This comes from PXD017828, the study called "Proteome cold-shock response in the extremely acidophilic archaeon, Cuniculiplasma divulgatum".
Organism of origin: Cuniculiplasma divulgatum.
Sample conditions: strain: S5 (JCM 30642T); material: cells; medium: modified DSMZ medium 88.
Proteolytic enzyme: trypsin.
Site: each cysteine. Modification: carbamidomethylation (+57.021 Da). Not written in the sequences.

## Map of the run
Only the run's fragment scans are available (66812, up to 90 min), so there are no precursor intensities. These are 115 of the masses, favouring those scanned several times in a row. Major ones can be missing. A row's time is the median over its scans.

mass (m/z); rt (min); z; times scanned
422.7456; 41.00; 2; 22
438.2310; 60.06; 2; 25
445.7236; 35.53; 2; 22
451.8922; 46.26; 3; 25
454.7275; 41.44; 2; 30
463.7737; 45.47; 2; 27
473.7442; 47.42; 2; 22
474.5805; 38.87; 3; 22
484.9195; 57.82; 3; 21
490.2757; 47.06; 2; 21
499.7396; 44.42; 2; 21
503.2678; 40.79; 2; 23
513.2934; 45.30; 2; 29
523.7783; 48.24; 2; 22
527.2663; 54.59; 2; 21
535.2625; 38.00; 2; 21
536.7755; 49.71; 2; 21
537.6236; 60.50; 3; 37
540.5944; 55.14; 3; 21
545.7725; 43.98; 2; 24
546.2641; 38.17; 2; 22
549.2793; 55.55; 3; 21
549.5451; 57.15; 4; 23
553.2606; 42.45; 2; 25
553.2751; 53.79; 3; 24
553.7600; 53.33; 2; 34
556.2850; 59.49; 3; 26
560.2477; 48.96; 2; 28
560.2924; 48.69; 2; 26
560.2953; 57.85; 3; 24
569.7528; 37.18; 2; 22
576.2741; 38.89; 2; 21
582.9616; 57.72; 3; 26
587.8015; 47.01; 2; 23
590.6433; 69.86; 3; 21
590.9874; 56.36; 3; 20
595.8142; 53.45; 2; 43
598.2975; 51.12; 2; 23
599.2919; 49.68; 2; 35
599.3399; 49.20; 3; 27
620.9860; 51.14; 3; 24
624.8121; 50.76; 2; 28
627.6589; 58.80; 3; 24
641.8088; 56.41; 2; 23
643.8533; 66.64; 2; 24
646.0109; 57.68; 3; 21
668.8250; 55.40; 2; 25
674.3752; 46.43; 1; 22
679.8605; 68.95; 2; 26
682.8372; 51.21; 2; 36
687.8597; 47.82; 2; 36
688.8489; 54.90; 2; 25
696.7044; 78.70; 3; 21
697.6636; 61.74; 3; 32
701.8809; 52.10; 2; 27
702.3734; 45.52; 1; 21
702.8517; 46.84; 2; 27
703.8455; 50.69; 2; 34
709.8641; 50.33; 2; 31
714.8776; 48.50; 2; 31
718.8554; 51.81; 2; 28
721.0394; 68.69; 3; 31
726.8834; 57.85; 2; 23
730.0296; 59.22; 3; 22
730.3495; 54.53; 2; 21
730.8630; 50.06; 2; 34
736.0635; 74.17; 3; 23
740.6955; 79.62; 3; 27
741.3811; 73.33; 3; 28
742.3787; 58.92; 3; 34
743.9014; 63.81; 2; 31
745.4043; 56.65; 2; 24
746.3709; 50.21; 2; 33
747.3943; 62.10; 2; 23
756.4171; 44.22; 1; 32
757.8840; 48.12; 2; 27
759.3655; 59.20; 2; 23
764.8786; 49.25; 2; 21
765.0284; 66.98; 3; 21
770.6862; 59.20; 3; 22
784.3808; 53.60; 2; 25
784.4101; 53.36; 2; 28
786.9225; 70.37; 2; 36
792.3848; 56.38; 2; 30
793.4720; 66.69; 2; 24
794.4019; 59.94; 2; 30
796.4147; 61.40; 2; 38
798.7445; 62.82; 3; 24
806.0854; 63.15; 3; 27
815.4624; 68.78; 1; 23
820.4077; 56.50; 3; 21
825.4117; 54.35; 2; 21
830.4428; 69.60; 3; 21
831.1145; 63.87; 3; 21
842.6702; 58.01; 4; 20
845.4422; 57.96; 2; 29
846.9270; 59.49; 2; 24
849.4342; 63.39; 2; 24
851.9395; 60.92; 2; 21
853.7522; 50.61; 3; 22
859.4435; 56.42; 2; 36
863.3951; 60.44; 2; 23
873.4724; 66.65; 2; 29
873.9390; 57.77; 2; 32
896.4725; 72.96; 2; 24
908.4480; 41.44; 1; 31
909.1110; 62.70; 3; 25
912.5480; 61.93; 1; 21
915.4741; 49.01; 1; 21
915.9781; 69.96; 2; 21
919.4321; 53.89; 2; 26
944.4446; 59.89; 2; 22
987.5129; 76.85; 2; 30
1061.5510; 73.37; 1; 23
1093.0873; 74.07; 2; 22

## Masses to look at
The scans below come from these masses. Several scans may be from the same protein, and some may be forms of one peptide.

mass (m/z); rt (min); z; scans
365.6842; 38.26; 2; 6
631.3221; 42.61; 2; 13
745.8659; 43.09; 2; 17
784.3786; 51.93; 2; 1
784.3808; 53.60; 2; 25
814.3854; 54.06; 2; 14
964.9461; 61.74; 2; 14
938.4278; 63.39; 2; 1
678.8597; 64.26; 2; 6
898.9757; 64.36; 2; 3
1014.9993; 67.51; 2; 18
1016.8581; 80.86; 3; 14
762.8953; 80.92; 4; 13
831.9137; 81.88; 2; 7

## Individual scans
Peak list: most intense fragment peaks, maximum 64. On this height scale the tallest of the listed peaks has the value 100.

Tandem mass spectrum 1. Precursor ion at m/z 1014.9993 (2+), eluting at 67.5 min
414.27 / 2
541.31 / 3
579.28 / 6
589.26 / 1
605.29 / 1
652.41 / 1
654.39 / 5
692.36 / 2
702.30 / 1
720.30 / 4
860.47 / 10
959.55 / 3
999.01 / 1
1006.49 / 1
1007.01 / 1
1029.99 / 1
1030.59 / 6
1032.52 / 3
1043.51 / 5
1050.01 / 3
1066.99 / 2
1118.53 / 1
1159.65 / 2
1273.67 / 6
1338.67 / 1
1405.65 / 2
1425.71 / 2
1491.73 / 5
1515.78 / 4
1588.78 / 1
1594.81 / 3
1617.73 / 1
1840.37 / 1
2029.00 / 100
Fragment matches: y4+ at 414.27; y15+ at 1594.81; b6+ at 605.29; y10-H2O+ at 1032.52; b7-NH3+ at 702.30; prec-NH3++ at 1006.49; prec+ at 2029.00
Proposed sequence: AYEAGINFIDTADAYPLGK - toss-up
Source protein: Aldo/keto reductase family oxidoreductase (CPM_1464, A0A1N5VQA5), if the peptide is right

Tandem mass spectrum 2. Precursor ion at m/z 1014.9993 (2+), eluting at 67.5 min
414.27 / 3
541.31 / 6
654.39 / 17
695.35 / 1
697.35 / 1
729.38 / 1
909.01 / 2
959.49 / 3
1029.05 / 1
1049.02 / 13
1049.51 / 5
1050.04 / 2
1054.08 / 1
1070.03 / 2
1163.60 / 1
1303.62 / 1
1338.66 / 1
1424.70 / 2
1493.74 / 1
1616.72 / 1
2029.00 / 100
Fragment matches: y4+ at 414.27; y11+ at 1163.60; y13+ at 1424.70; prec+ at 2029.00
Proposed sequence: AYEAGINFIDTADAYPLGK - toss-up
Source protein: Aldo/keto reductase family oxidoreductase (CPM_1464, A0A1N5VQA5), if the peptide is right

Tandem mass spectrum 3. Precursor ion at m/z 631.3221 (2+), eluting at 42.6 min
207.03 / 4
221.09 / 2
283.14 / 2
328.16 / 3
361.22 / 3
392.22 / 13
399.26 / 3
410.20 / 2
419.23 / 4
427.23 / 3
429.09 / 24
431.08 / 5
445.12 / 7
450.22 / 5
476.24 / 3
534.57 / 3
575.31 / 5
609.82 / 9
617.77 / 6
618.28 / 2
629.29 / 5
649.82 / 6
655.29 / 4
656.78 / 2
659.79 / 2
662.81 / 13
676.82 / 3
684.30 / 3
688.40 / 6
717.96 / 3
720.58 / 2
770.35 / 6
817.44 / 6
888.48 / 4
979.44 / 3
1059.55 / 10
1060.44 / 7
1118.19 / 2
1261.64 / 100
Fragment matches: y3+ at 361.22; y4+ at 476.24; y5+ at 575.31; y6+ at 688.40; y7+ at 817.44; y8+ at 888.48; y10+ at 1059.55; prec+ at 1261.64
Proposed sequence: TTGNAELVDVSR - very likely
Source protein: Xaa-Pro aminopeptidase (CPM_0107, A0A1N5S9N4)

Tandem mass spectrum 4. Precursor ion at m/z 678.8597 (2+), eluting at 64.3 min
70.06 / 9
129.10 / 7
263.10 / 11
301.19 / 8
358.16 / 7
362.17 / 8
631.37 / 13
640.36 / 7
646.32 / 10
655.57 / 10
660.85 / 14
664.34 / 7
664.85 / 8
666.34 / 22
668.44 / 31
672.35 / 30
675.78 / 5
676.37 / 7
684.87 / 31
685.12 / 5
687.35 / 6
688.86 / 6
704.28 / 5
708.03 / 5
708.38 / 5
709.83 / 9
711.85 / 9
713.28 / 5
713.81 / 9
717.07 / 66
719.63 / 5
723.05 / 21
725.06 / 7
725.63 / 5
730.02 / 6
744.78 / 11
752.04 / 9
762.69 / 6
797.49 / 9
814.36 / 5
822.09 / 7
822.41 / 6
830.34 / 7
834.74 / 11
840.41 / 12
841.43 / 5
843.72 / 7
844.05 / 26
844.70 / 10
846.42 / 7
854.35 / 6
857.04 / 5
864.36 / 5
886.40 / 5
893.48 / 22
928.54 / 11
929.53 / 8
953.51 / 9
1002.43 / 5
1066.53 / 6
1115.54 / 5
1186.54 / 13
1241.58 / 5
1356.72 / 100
Fragment matches: y6+ at 668.44; y7+ at 797.49; y8+ at 928.54; b3+ at 358.16; prec+ at 1356.72
Proposed sequence: IDEAMEPLLGLR - very likely
Source protein: 2,3-bisphosphoglycerate-independent phosphoglycerate mutase (apgM, A0A1N5SYD1)

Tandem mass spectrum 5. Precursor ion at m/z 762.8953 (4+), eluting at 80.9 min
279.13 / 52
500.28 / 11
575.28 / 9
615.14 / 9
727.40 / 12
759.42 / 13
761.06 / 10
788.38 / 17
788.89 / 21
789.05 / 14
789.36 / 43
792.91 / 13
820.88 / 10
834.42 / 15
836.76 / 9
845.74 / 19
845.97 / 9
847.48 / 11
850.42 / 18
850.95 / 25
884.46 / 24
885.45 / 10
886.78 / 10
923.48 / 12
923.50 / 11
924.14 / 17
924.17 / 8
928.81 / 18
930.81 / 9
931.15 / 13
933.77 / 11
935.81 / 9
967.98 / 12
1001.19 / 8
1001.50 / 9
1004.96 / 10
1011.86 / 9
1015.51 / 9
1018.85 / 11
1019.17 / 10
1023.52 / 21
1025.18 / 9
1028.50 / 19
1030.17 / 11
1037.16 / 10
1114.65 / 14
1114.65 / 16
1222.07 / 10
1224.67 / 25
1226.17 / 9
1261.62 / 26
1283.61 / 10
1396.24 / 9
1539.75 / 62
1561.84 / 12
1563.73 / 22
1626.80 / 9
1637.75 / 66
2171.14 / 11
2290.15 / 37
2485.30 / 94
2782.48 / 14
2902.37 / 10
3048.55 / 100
Fragment matches: y9+ at 847.48; y12+ at 1114.65; y24++ at 1224.67; y27++ at 1396.24; y27+++ at 931.15; b17++ at 967.98; y15-H2O++ at 727.40; prec+ at 3048.55
Proposed sequence: EQDLDPVSTAVHWVTQQPGITSAIIGASK - toss-up
Source protein: Aldo/keto reductase family oxidoreductase (CPM_1464, A0A1N5VQA5), if the peptide is right

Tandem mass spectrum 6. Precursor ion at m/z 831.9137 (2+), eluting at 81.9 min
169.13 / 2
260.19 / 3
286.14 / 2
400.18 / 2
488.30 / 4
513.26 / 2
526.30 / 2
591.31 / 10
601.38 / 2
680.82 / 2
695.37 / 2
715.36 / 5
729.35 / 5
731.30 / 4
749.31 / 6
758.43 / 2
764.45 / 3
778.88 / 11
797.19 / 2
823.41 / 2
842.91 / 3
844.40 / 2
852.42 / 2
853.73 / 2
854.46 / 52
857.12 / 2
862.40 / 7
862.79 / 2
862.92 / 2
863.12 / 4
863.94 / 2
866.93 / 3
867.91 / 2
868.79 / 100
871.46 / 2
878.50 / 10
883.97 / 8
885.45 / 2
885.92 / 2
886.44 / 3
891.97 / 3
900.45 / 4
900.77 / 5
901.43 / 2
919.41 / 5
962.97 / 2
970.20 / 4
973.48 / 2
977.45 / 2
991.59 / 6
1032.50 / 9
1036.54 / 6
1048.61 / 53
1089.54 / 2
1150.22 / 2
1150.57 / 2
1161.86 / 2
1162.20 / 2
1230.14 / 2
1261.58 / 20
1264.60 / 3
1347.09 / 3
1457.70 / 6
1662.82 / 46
Fragment matches: y10+ at 1264.60; b3+ at 286.14; prec-NH3++ at 823.41; prec+ at 1662.82
Proposed sequence: DLGLDLLEDEDFLR - toss-up
Source protein: Histidine--tRNA ligase (hisS, A0A1R4A5Z4), if the peptide is right

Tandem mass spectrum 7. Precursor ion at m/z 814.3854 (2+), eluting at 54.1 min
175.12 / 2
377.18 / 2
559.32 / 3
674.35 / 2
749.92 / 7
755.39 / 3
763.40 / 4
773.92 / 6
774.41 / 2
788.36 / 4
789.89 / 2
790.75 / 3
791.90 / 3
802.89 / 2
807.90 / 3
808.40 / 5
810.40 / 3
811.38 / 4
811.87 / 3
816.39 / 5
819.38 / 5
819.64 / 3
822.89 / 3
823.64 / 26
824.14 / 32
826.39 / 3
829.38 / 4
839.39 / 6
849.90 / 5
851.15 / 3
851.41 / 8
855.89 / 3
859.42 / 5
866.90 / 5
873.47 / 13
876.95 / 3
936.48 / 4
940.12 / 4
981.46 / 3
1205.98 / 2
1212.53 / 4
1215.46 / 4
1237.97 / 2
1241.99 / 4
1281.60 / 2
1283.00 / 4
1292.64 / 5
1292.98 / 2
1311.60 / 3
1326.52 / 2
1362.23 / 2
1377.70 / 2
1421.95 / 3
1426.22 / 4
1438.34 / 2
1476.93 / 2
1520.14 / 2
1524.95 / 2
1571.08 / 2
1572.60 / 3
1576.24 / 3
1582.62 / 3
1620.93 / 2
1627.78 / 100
Fragment matches: y1+ at 175.12; y5+ at 559.32; y6+ at 674.35; y8+ at 936.48
Proposed sequence: NGYEDIVYDPSTVR - very likely
Source protein: Histidine--tRNA ligase (hisS, A0A1R4A5Z4)

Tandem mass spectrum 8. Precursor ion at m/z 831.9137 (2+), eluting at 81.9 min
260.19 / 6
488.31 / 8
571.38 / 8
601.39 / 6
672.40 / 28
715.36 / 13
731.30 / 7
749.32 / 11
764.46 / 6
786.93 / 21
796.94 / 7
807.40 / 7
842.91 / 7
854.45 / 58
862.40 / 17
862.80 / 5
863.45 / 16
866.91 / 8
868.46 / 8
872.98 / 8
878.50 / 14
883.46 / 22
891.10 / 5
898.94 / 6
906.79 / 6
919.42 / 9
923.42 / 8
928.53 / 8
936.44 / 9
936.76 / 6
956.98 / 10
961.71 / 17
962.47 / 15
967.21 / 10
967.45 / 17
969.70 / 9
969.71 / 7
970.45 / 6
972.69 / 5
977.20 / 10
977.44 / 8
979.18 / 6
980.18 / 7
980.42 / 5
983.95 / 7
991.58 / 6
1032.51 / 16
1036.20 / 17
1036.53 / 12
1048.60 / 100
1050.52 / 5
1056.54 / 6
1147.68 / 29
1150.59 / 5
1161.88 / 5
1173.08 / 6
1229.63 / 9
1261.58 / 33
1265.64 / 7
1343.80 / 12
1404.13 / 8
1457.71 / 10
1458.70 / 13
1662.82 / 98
Fragment matches: y7+ at 923.42; prec+ at 1662.82
Proposed sequence: DLGLDLLEDEDFLR - toss-up
Source protein: Histidine--tRNA ligase (hisS, A0A1R4A5Z4), if the peptide is right

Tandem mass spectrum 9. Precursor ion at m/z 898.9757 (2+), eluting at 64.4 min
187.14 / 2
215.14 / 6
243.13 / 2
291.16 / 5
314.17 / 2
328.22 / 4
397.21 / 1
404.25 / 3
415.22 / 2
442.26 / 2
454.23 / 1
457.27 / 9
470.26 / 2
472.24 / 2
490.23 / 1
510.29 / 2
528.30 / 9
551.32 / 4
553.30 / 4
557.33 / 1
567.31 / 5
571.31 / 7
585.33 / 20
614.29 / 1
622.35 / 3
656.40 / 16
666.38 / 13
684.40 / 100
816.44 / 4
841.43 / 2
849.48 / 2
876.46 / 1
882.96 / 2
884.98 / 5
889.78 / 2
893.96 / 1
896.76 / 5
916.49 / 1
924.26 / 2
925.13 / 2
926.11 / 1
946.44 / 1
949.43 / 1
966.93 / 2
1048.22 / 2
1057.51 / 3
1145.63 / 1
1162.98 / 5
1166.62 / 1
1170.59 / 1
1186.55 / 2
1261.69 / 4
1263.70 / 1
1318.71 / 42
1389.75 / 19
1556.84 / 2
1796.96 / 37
Fragment matches: y7+ at 841.43; y9+ at 1057.51; y10+ at 1186.55; b2+ at 215.14; b3+ at 328.22; a2+ at 187.14; prec+ at 1796.96
Proposed sequence: LTLIGIETDPPEEELK - very likely
Source protein: Uncharacterized protein (CSP5_1603, A0A1N5W388)

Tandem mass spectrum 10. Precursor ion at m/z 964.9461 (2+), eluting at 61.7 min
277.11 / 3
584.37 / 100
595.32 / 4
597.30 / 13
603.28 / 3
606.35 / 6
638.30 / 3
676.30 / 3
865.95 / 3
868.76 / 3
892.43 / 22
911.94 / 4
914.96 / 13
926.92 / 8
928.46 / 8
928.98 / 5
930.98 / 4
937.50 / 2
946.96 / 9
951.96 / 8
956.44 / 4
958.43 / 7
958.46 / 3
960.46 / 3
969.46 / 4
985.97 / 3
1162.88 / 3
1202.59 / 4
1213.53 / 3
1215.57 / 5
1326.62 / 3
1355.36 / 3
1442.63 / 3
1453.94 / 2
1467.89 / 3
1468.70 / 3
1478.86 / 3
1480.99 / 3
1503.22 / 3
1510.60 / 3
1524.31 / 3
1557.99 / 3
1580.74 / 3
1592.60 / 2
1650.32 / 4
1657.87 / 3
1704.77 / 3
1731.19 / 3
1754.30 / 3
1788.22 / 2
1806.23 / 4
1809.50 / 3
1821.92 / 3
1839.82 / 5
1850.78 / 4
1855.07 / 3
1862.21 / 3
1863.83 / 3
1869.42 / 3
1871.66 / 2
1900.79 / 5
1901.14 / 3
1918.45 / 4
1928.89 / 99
Fragment matches: y6+ at 676.30; y11+ at 1213.53; y12+ at 1326.62; b5+ at 603.28; prec-NH3++ at 956.44; prec+ at 1928.89
Proposed sequence: VTELCLGTMTFGNQSDR - toss-up
Source protein: Aldo/keto reductase family oxidoreductase (CPM_1464, A0A1N5VQA5), if the peptide is right

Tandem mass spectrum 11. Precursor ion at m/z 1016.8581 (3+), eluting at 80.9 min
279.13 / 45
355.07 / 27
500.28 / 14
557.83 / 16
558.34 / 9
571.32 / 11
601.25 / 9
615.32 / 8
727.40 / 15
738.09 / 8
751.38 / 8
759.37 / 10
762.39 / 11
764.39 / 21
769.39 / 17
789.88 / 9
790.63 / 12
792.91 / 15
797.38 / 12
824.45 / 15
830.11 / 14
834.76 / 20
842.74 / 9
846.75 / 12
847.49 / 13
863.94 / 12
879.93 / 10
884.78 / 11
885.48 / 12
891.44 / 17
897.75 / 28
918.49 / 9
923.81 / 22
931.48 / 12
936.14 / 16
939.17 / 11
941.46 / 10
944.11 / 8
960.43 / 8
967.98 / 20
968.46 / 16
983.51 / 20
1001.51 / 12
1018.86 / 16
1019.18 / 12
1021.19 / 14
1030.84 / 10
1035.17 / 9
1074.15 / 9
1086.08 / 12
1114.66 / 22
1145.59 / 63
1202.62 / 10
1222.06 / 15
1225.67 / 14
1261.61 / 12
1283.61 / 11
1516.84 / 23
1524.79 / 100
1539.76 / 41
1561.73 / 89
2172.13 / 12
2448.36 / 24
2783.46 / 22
Fragment matches: y9+ at 847.49; y12+ at 1114.66; y12++ at 557.83; y24+ at 2448.36; b5+ at 601.25; b7+ at 797.38; b17++ at 967.98; y13-NH3+ at 1225.67; y15-H2O++ at 727.40
Proposed sequence: EQDLDPVSTAVHWVTQQPGITSAIIGASK - toss-up
Source protein: Aldo/keto reductase family oxidoreductase (CPM_1464, A0A1N5VQA5), if the peptide is right

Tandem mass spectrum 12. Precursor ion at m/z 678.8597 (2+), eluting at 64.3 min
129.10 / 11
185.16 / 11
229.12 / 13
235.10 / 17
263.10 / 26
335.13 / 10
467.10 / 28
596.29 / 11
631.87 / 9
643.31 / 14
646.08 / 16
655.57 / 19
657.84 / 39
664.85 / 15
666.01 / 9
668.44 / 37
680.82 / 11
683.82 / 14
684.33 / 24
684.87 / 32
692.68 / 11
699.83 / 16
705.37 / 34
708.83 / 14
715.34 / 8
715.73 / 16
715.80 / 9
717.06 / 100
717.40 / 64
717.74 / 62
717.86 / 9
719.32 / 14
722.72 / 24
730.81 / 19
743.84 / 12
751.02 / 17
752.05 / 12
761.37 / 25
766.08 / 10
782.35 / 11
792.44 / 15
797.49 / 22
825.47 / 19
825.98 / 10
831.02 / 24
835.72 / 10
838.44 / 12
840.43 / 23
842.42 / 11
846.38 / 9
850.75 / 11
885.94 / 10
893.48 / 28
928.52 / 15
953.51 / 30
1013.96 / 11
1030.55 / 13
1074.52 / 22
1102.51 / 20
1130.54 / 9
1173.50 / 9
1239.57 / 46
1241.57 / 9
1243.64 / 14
Fragment matches: y6+ at 668.44; y7+ at 797.49; y8+ at 928.52; y11+ at 1243.64; b2+ at 229.12
Proposed sequence: IDEAMEPLLGLR - very likely
Source protein: 2,3-bisphosphoglycerate-independent phosphoglycerate mutase (apgM, A0A1N5SYD1)

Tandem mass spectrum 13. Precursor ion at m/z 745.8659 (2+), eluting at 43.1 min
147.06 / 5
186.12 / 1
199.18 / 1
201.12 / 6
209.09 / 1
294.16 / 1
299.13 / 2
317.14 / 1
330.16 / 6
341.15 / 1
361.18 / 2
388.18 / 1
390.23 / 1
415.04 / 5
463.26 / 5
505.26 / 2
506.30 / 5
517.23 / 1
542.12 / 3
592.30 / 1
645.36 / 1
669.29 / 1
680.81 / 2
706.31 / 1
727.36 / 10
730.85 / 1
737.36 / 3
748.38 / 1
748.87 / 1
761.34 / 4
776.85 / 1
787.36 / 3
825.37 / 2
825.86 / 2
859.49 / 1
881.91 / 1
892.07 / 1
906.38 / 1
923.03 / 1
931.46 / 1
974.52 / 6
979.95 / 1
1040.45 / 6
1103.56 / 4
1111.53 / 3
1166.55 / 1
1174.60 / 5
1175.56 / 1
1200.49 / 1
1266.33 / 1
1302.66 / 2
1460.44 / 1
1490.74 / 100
Fragment matches: y5+ at 645.36; y7+ at 859.49; y8+ at 974.52; y9+ at 1103.56; y10+ at 1174.60; y11+ at 1302.66; b3+ at 317.14; b4+ at 388.18; b5+ at 517.23; b3-H2O+ at 299.13; prec-NH3++ at 737.36; prec+ at 1490.74
Proposed sequence: STQAEDLTQEQLK - very likely
Source protein: Aldo/keto reductase family oxidoreductase (CPM_1464, A0A1N5VQA5)

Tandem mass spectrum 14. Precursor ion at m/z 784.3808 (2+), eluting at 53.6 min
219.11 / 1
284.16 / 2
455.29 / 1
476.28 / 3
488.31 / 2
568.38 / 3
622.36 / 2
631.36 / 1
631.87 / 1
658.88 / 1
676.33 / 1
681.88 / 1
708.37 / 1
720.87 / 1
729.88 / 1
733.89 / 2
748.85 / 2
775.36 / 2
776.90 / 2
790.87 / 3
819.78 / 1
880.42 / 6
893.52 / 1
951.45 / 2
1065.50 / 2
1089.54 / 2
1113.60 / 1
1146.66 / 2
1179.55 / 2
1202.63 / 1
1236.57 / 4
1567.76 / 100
Fragment matches: y5+ at 708.37; y7+ at 880.42; y8+ at 951.45; y9+ at 1065.50; y10+ at 1179.55; y11+ at 1236.57; b2+ at 219.11; prec+ at 1567.76
Proposed sequence: FALGNNAGDLYQER - very likely
Source protein: Aldo/keto reductase family oxidoreductase (CPM_1464, A0A1N5VQA5)

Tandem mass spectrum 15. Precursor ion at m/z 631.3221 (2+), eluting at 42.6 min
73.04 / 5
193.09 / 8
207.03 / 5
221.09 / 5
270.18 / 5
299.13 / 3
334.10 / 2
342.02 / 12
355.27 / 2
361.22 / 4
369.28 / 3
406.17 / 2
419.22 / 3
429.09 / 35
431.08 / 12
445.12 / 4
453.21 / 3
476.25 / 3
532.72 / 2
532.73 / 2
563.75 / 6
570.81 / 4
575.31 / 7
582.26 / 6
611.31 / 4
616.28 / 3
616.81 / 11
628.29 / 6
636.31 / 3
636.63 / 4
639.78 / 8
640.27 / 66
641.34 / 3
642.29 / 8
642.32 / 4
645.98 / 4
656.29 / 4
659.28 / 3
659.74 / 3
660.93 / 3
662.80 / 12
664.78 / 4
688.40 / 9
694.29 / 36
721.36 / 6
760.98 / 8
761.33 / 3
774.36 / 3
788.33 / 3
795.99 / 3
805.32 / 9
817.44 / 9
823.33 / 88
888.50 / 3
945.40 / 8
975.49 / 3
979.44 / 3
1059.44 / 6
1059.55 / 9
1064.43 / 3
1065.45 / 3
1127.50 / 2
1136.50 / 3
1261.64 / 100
Same precursor as scan 3 and at about the same time. The peaks in common include that scan's y3+, y4+, y5+, y6+, y7+, y8+ and y10+.
Fragment matches: y3+ at 361.22; y4+ at 476.25; y5+ at 575.31; y6+ at 688.40; y7+ at 817.44; y8+ at 888.50; y10+ at 1059.55; prec+ at 1261.64
Proposed sequence: TTGNAELVDVSR - very likely
Source protein: Xaa-Pro aminopeptidase (CPM_0107, A0A1N5S9N4)

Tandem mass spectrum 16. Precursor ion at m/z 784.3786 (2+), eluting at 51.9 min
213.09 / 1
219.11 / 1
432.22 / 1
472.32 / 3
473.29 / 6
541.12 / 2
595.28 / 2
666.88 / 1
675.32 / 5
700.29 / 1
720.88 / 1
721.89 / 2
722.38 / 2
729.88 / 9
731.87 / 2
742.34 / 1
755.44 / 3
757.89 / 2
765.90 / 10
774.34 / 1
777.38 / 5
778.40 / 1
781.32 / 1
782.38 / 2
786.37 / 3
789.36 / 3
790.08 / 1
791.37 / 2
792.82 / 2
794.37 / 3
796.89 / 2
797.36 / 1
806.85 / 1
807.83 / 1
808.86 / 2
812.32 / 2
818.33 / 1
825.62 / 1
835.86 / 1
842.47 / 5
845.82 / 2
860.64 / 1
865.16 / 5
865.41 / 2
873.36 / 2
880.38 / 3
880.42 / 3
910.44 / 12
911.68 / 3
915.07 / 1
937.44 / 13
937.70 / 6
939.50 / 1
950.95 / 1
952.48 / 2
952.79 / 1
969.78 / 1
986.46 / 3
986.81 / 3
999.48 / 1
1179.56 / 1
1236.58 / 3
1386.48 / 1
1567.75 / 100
Same precursor as scan 14, but 2 min earlier. Shared peaks include scan 14's y7+, y10+ and y11+.
Fragment matches: y3+ at 432.22; y4+ at 595.28; y7+ at 880.42; y10+ at 1179.56; y11+ at 1236.58; y12++ at 675.32; prec+ at 1567.75
Proposed sequence: FALGNNAGDLYQER - very likely
Source protein: Aldo/keto reductase family oxidoreductase (CPM_1464, A0A1N5VQA5)

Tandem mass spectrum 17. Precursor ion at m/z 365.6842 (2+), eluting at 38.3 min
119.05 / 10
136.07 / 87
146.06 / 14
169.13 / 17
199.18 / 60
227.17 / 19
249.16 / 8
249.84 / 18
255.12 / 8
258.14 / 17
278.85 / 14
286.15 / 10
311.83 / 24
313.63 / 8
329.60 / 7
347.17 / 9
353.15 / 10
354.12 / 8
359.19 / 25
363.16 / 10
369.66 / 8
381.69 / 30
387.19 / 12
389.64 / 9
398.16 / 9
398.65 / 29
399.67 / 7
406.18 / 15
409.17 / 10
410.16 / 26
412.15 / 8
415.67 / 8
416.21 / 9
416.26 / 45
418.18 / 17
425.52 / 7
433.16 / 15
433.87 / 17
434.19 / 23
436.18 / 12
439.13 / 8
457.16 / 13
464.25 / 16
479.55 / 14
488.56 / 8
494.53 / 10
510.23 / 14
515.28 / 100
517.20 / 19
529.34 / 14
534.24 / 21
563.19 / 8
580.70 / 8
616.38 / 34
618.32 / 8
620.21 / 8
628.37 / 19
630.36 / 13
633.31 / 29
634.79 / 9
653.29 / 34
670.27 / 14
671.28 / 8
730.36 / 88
Fragment matches: nothing assigned
Proposed sequence: unknown

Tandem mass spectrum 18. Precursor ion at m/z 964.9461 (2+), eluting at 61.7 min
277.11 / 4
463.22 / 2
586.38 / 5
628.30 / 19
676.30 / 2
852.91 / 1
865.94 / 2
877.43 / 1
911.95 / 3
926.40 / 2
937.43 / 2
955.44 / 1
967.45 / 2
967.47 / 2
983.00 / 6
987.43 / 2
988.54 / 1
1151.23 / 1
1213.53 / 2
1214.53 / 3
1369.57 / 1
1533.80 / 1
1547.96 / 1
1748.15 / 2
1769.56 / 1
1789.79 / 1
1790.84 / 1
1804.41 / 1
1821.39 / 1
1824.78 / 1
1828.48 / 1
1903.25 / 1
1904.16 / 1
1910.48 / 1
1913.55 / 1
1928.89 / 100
Fragment matches: y6+ at 676.30; y11+ at 1213.53; prec+ at 1928.89; y11+ M+1 at 1214.53
Proposed sequence: VTELCLGTMTFGNQSDR - toss-up
Source protein: Aldo/keto reductase family oxidoreductase (CPM_1464, A0A1N5VQA5), if the peptide is right

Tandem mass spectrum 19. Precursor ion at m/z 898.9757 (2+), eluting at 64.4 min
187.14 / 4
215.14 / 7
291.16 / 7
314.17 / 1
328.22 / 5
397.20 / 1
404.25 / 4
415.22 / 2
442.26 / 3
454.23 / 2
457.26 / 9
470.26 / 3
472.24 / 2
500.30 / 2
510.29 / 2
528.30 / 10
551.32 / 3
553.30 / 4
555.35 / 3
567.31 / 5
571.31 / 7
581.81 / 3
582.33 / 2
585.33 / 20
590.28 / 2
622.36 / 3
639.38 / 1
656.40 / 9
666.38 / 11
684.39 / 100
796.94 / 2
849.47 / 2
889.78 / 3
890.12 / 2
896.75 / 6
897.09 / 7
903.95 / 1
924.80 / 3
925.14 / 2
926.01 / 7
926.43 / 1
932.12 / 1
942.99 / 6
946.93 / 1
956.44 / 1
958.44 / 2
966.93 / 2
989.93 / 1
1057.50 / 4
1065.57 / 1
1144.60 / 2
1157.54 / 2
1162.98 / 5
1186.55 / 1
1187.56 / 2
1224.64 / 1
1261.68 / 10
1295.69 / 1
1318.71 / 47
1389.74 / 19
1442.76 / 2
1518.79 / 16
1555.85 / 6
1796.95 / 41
The same precursor as scan 9 and at about the same time. The peaks in common include that scan's b2+, b3+, y9+ and y10+.
Fragment matches: y8+ at 956.44; y9+ at 1057.50; y10+ at 1186.55; b2+ at 215.14; b3+ at 328.22; b12-H2O+ at 1261.68; a2+ at 187.14
Proposed sequence: LTLIGIETDPPEEELK - very likely
Source protein: Uncharacterized protein (CSP5_1603, A0A1N5W388)

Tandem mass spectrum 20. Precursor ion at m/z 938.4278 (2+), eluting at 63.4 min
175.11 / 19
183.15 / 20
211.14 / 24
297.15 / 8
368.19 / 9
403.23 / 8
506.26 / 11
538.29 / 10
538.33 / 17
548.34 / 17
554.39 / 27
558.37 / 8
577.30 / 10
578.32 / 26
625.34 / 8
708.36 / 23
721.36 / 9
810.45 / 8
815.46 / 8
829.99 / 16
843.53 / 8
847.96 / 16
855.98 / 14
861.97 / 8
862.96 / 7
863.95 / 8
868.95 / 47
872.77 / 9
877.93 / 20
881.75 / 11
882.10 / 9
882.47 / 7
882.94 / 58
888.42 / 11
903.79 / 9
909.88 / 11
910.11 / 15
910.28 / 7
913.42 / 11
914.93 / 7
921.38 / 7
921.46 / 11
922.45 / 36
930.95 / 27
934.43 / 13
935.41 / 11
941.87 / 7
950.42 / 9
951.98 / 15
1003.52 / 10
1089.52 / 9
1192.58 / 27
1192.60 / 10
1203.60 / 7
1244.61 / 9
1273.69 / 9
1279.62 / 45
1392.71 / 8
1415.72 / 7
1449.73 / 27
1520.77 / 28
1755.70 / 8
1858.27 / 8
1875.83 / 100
Fragment matches: y8+ at 935.41; prec+ at 1875.83
Proposed sequence: MYSALLDFEGTENEEK - toss-up
Source protein: C4-type Zn-finger protein (CPM_0047, A0A1R4A4R1), if the peptide is right

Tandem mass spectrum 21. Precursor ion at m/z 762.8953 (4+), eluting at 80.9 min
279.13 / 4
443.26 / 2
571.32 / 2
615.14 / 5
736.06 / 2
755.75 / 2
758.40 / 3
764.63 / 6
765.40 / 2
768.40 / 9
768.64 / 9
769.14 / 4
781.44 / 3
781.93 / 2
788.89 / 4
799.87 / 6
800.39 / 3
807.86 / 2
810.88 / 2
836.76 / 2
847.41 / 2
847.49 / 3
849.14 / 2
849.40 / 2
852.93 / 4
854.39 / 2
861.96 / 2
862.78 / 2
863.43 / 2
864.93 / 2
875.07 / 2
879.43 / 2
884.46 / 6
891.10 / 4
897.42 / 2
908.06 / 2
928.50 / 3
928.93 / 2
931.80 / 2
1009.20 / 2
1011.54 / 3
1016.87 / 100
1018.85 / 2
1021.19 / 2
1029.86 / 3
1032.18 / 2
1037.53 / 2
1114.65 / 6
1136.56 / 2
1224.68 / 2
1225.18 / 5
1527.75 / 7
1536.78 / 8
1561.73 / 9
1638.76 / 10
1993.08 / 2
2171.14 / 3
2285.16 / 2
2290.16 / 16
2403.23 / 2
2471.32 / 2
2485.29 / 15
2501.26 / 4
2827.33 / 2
Fragment matches: y9+ at 847.49; y12+ at 1114.65; y19+ at 1993.08; y24++ at 1224.68; b21-H2O+ at 2285.16; prec-H2O++++ at 758.40; prec+++ at 1016.87; y24++ M+1 at 1225.18
Proposed sequence: EQDLDPVSTAVHWVTQQPGITSAIIGASK - toss-up
Source protein: Aldo/keto reductase family oxidoreductase (CPM_1464, A0A1N5VQA5), if the peptide is right

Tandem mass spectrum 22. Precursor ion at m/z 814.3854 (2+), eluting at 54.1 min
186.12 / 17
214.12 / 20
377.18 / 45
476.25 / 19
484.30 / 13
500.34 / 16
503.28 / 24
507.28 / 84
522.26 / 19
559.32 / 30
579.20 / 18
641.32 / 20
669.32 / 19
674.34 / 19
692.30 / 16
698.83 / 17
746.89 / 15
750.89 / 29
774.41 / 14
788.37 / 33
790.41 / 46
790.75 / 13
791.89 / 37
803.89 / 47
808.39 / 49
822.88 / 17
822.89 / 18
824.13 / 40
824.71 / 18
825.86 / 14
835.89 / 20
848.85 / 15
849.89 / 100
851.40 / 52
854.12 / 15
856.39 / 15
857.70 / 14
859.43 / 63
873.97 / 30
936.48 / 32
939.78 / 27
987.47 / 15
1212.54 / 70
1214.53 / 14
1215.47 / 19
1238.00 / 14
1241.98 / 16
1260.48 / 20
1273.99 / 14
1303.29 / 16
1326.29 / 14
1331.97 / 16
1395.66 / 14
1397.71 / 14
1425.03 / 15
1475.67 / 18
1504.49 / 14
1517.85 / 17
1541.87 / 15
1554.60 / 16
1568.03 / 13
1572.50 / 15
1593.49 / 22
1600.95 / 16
The same precursor as scan 7 and at about the same time. The peaks in common include scan 7's y5+, y6+ and y8+.
Fragment matches: y5+ at 559.32; y6+ at 674.34; y8+ at 936.48; b5+ at 579.20; b6+ at 692.30
Proposed sequence: NGYEDIVYDPSTVR - very likely
Source protein: Histidine--tRNA ligase (hisS, A0A1R4A5Z4)

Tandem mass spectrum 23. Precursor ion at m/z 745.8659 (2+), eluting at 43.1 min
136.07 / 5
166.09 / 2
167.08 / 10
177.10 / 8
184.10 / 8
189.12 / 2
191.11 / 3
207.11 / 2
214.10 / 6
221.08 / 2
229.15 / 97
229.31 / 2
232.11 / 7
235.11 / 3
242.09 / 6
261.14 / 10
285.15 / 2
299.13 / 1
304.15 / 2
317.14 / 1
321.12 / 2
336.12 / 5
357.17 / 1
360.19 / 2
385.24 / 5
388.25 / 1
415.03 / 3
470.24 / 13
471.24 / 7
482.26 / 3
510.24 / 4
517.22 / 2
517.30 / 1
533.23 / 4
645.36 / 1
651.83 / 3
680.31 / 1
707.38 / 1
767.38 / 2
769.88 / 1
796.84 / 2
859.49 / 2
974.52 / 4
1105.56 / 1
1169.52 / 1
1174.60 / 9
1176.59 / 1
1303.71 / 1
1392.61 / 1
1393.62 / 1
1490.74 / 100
The same precursor as scan 13 and at about the same time. The peaks in common include that scan's b3+, b5+, y5+, y7+, y8+ and y10+.
Fragment matches: y3+ at 388.25; y4+ at 517.30; y5+ at 645.36; y7+ at 859.49; y8+ at 974.52; y10+ at 1174.60; y11++ at 651.83; b3+ at 317.14; b5+ at 517.22; b3-H2O+ at 299.13; prec+ at 1490.74
Proposed sequence: STQAEDLTQEQLK - very likely
Source protein: Aldo/keto reductase family oxidoreductase (CPM_1464, A0A1N5VQA5)

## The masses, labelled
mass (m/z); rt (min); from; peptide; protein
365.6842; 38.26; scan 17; unassigned; -
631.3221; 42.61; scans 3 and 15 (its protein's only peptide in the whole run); TTGNAELVDVSR; Xaa-Pro aminopeptidase (A0A1N5S9N4) (rests on one peptide)
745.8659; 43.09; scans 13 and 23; STQAEDLTQEQLK; Aldo/keto reductase family oxidoreductase (A0A1N5VQA5)
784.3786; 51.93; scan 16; FALGNNAGDLYQER; Aldo/keto reductase family oxidoreductase (A0A1N5VQA5)
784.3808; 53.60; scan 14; FALGNNAGDLYQER; Aldo/keto reductase family oxidoreductase (A0A1N5VQA5)
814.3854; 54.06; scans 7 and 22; NGYEDIVYDPSTVR; hisS
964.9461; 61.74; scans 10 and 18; VTELCLGTMTFGNQSDR (uncertain); Aldo/keto reductase family oxidoreductase (A0A1N5VQA5), if the peptide is right
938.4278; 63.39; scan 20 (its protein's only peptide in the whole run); MYSALLDFEGTENEEK (uncertain); C4-type Zn-finger protein (A0A1R4A4R1), if the peptide is right (rests on one peptide)
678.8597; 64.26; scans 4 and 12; IDEAMEPLLGLR; apgM
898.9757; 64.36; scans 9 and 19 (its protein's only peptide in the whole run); LTLIGIETDPPEEELK; Uncharacterized protein (A0A1N5W388) (rests on one peptide)
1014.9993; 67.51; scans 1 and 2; AYEAGINFIDTADAYPLGK (uncertain); Aldo/keto reductase family oxidoreductase (A0A1N5VQA5), if the peptide is right
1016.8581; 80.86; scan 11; EQDLDPVSTAVHWVTQQPGITSAIIGASK (uncertain); Aldo/keto reductase family oxidoreductase (A0A1N5VQA5), if the peptide is right
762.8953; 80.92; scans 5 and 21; EQDLDPVSTAVHWVTQQPGITSAIIGASK (uncertain); Aldo/keto reductase family oxidoreductase (A0A1N5VQA5), if the peptide is right
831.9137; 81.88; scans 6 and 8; DLGLDLLEDEDFLR (uncertain); hisS, if the peptide is right

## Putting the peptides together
- Scans 13, 14, 16 and 23: 2 peptides of Aldo/keto reductase family oxidoreductase (CPM_1464, A0A1N5VQA5). These scans cover residues 234-247 and 304-316 of its 332 residues. Scans 1, 2, 5, 10, 11, 18 and 21 may belong here too.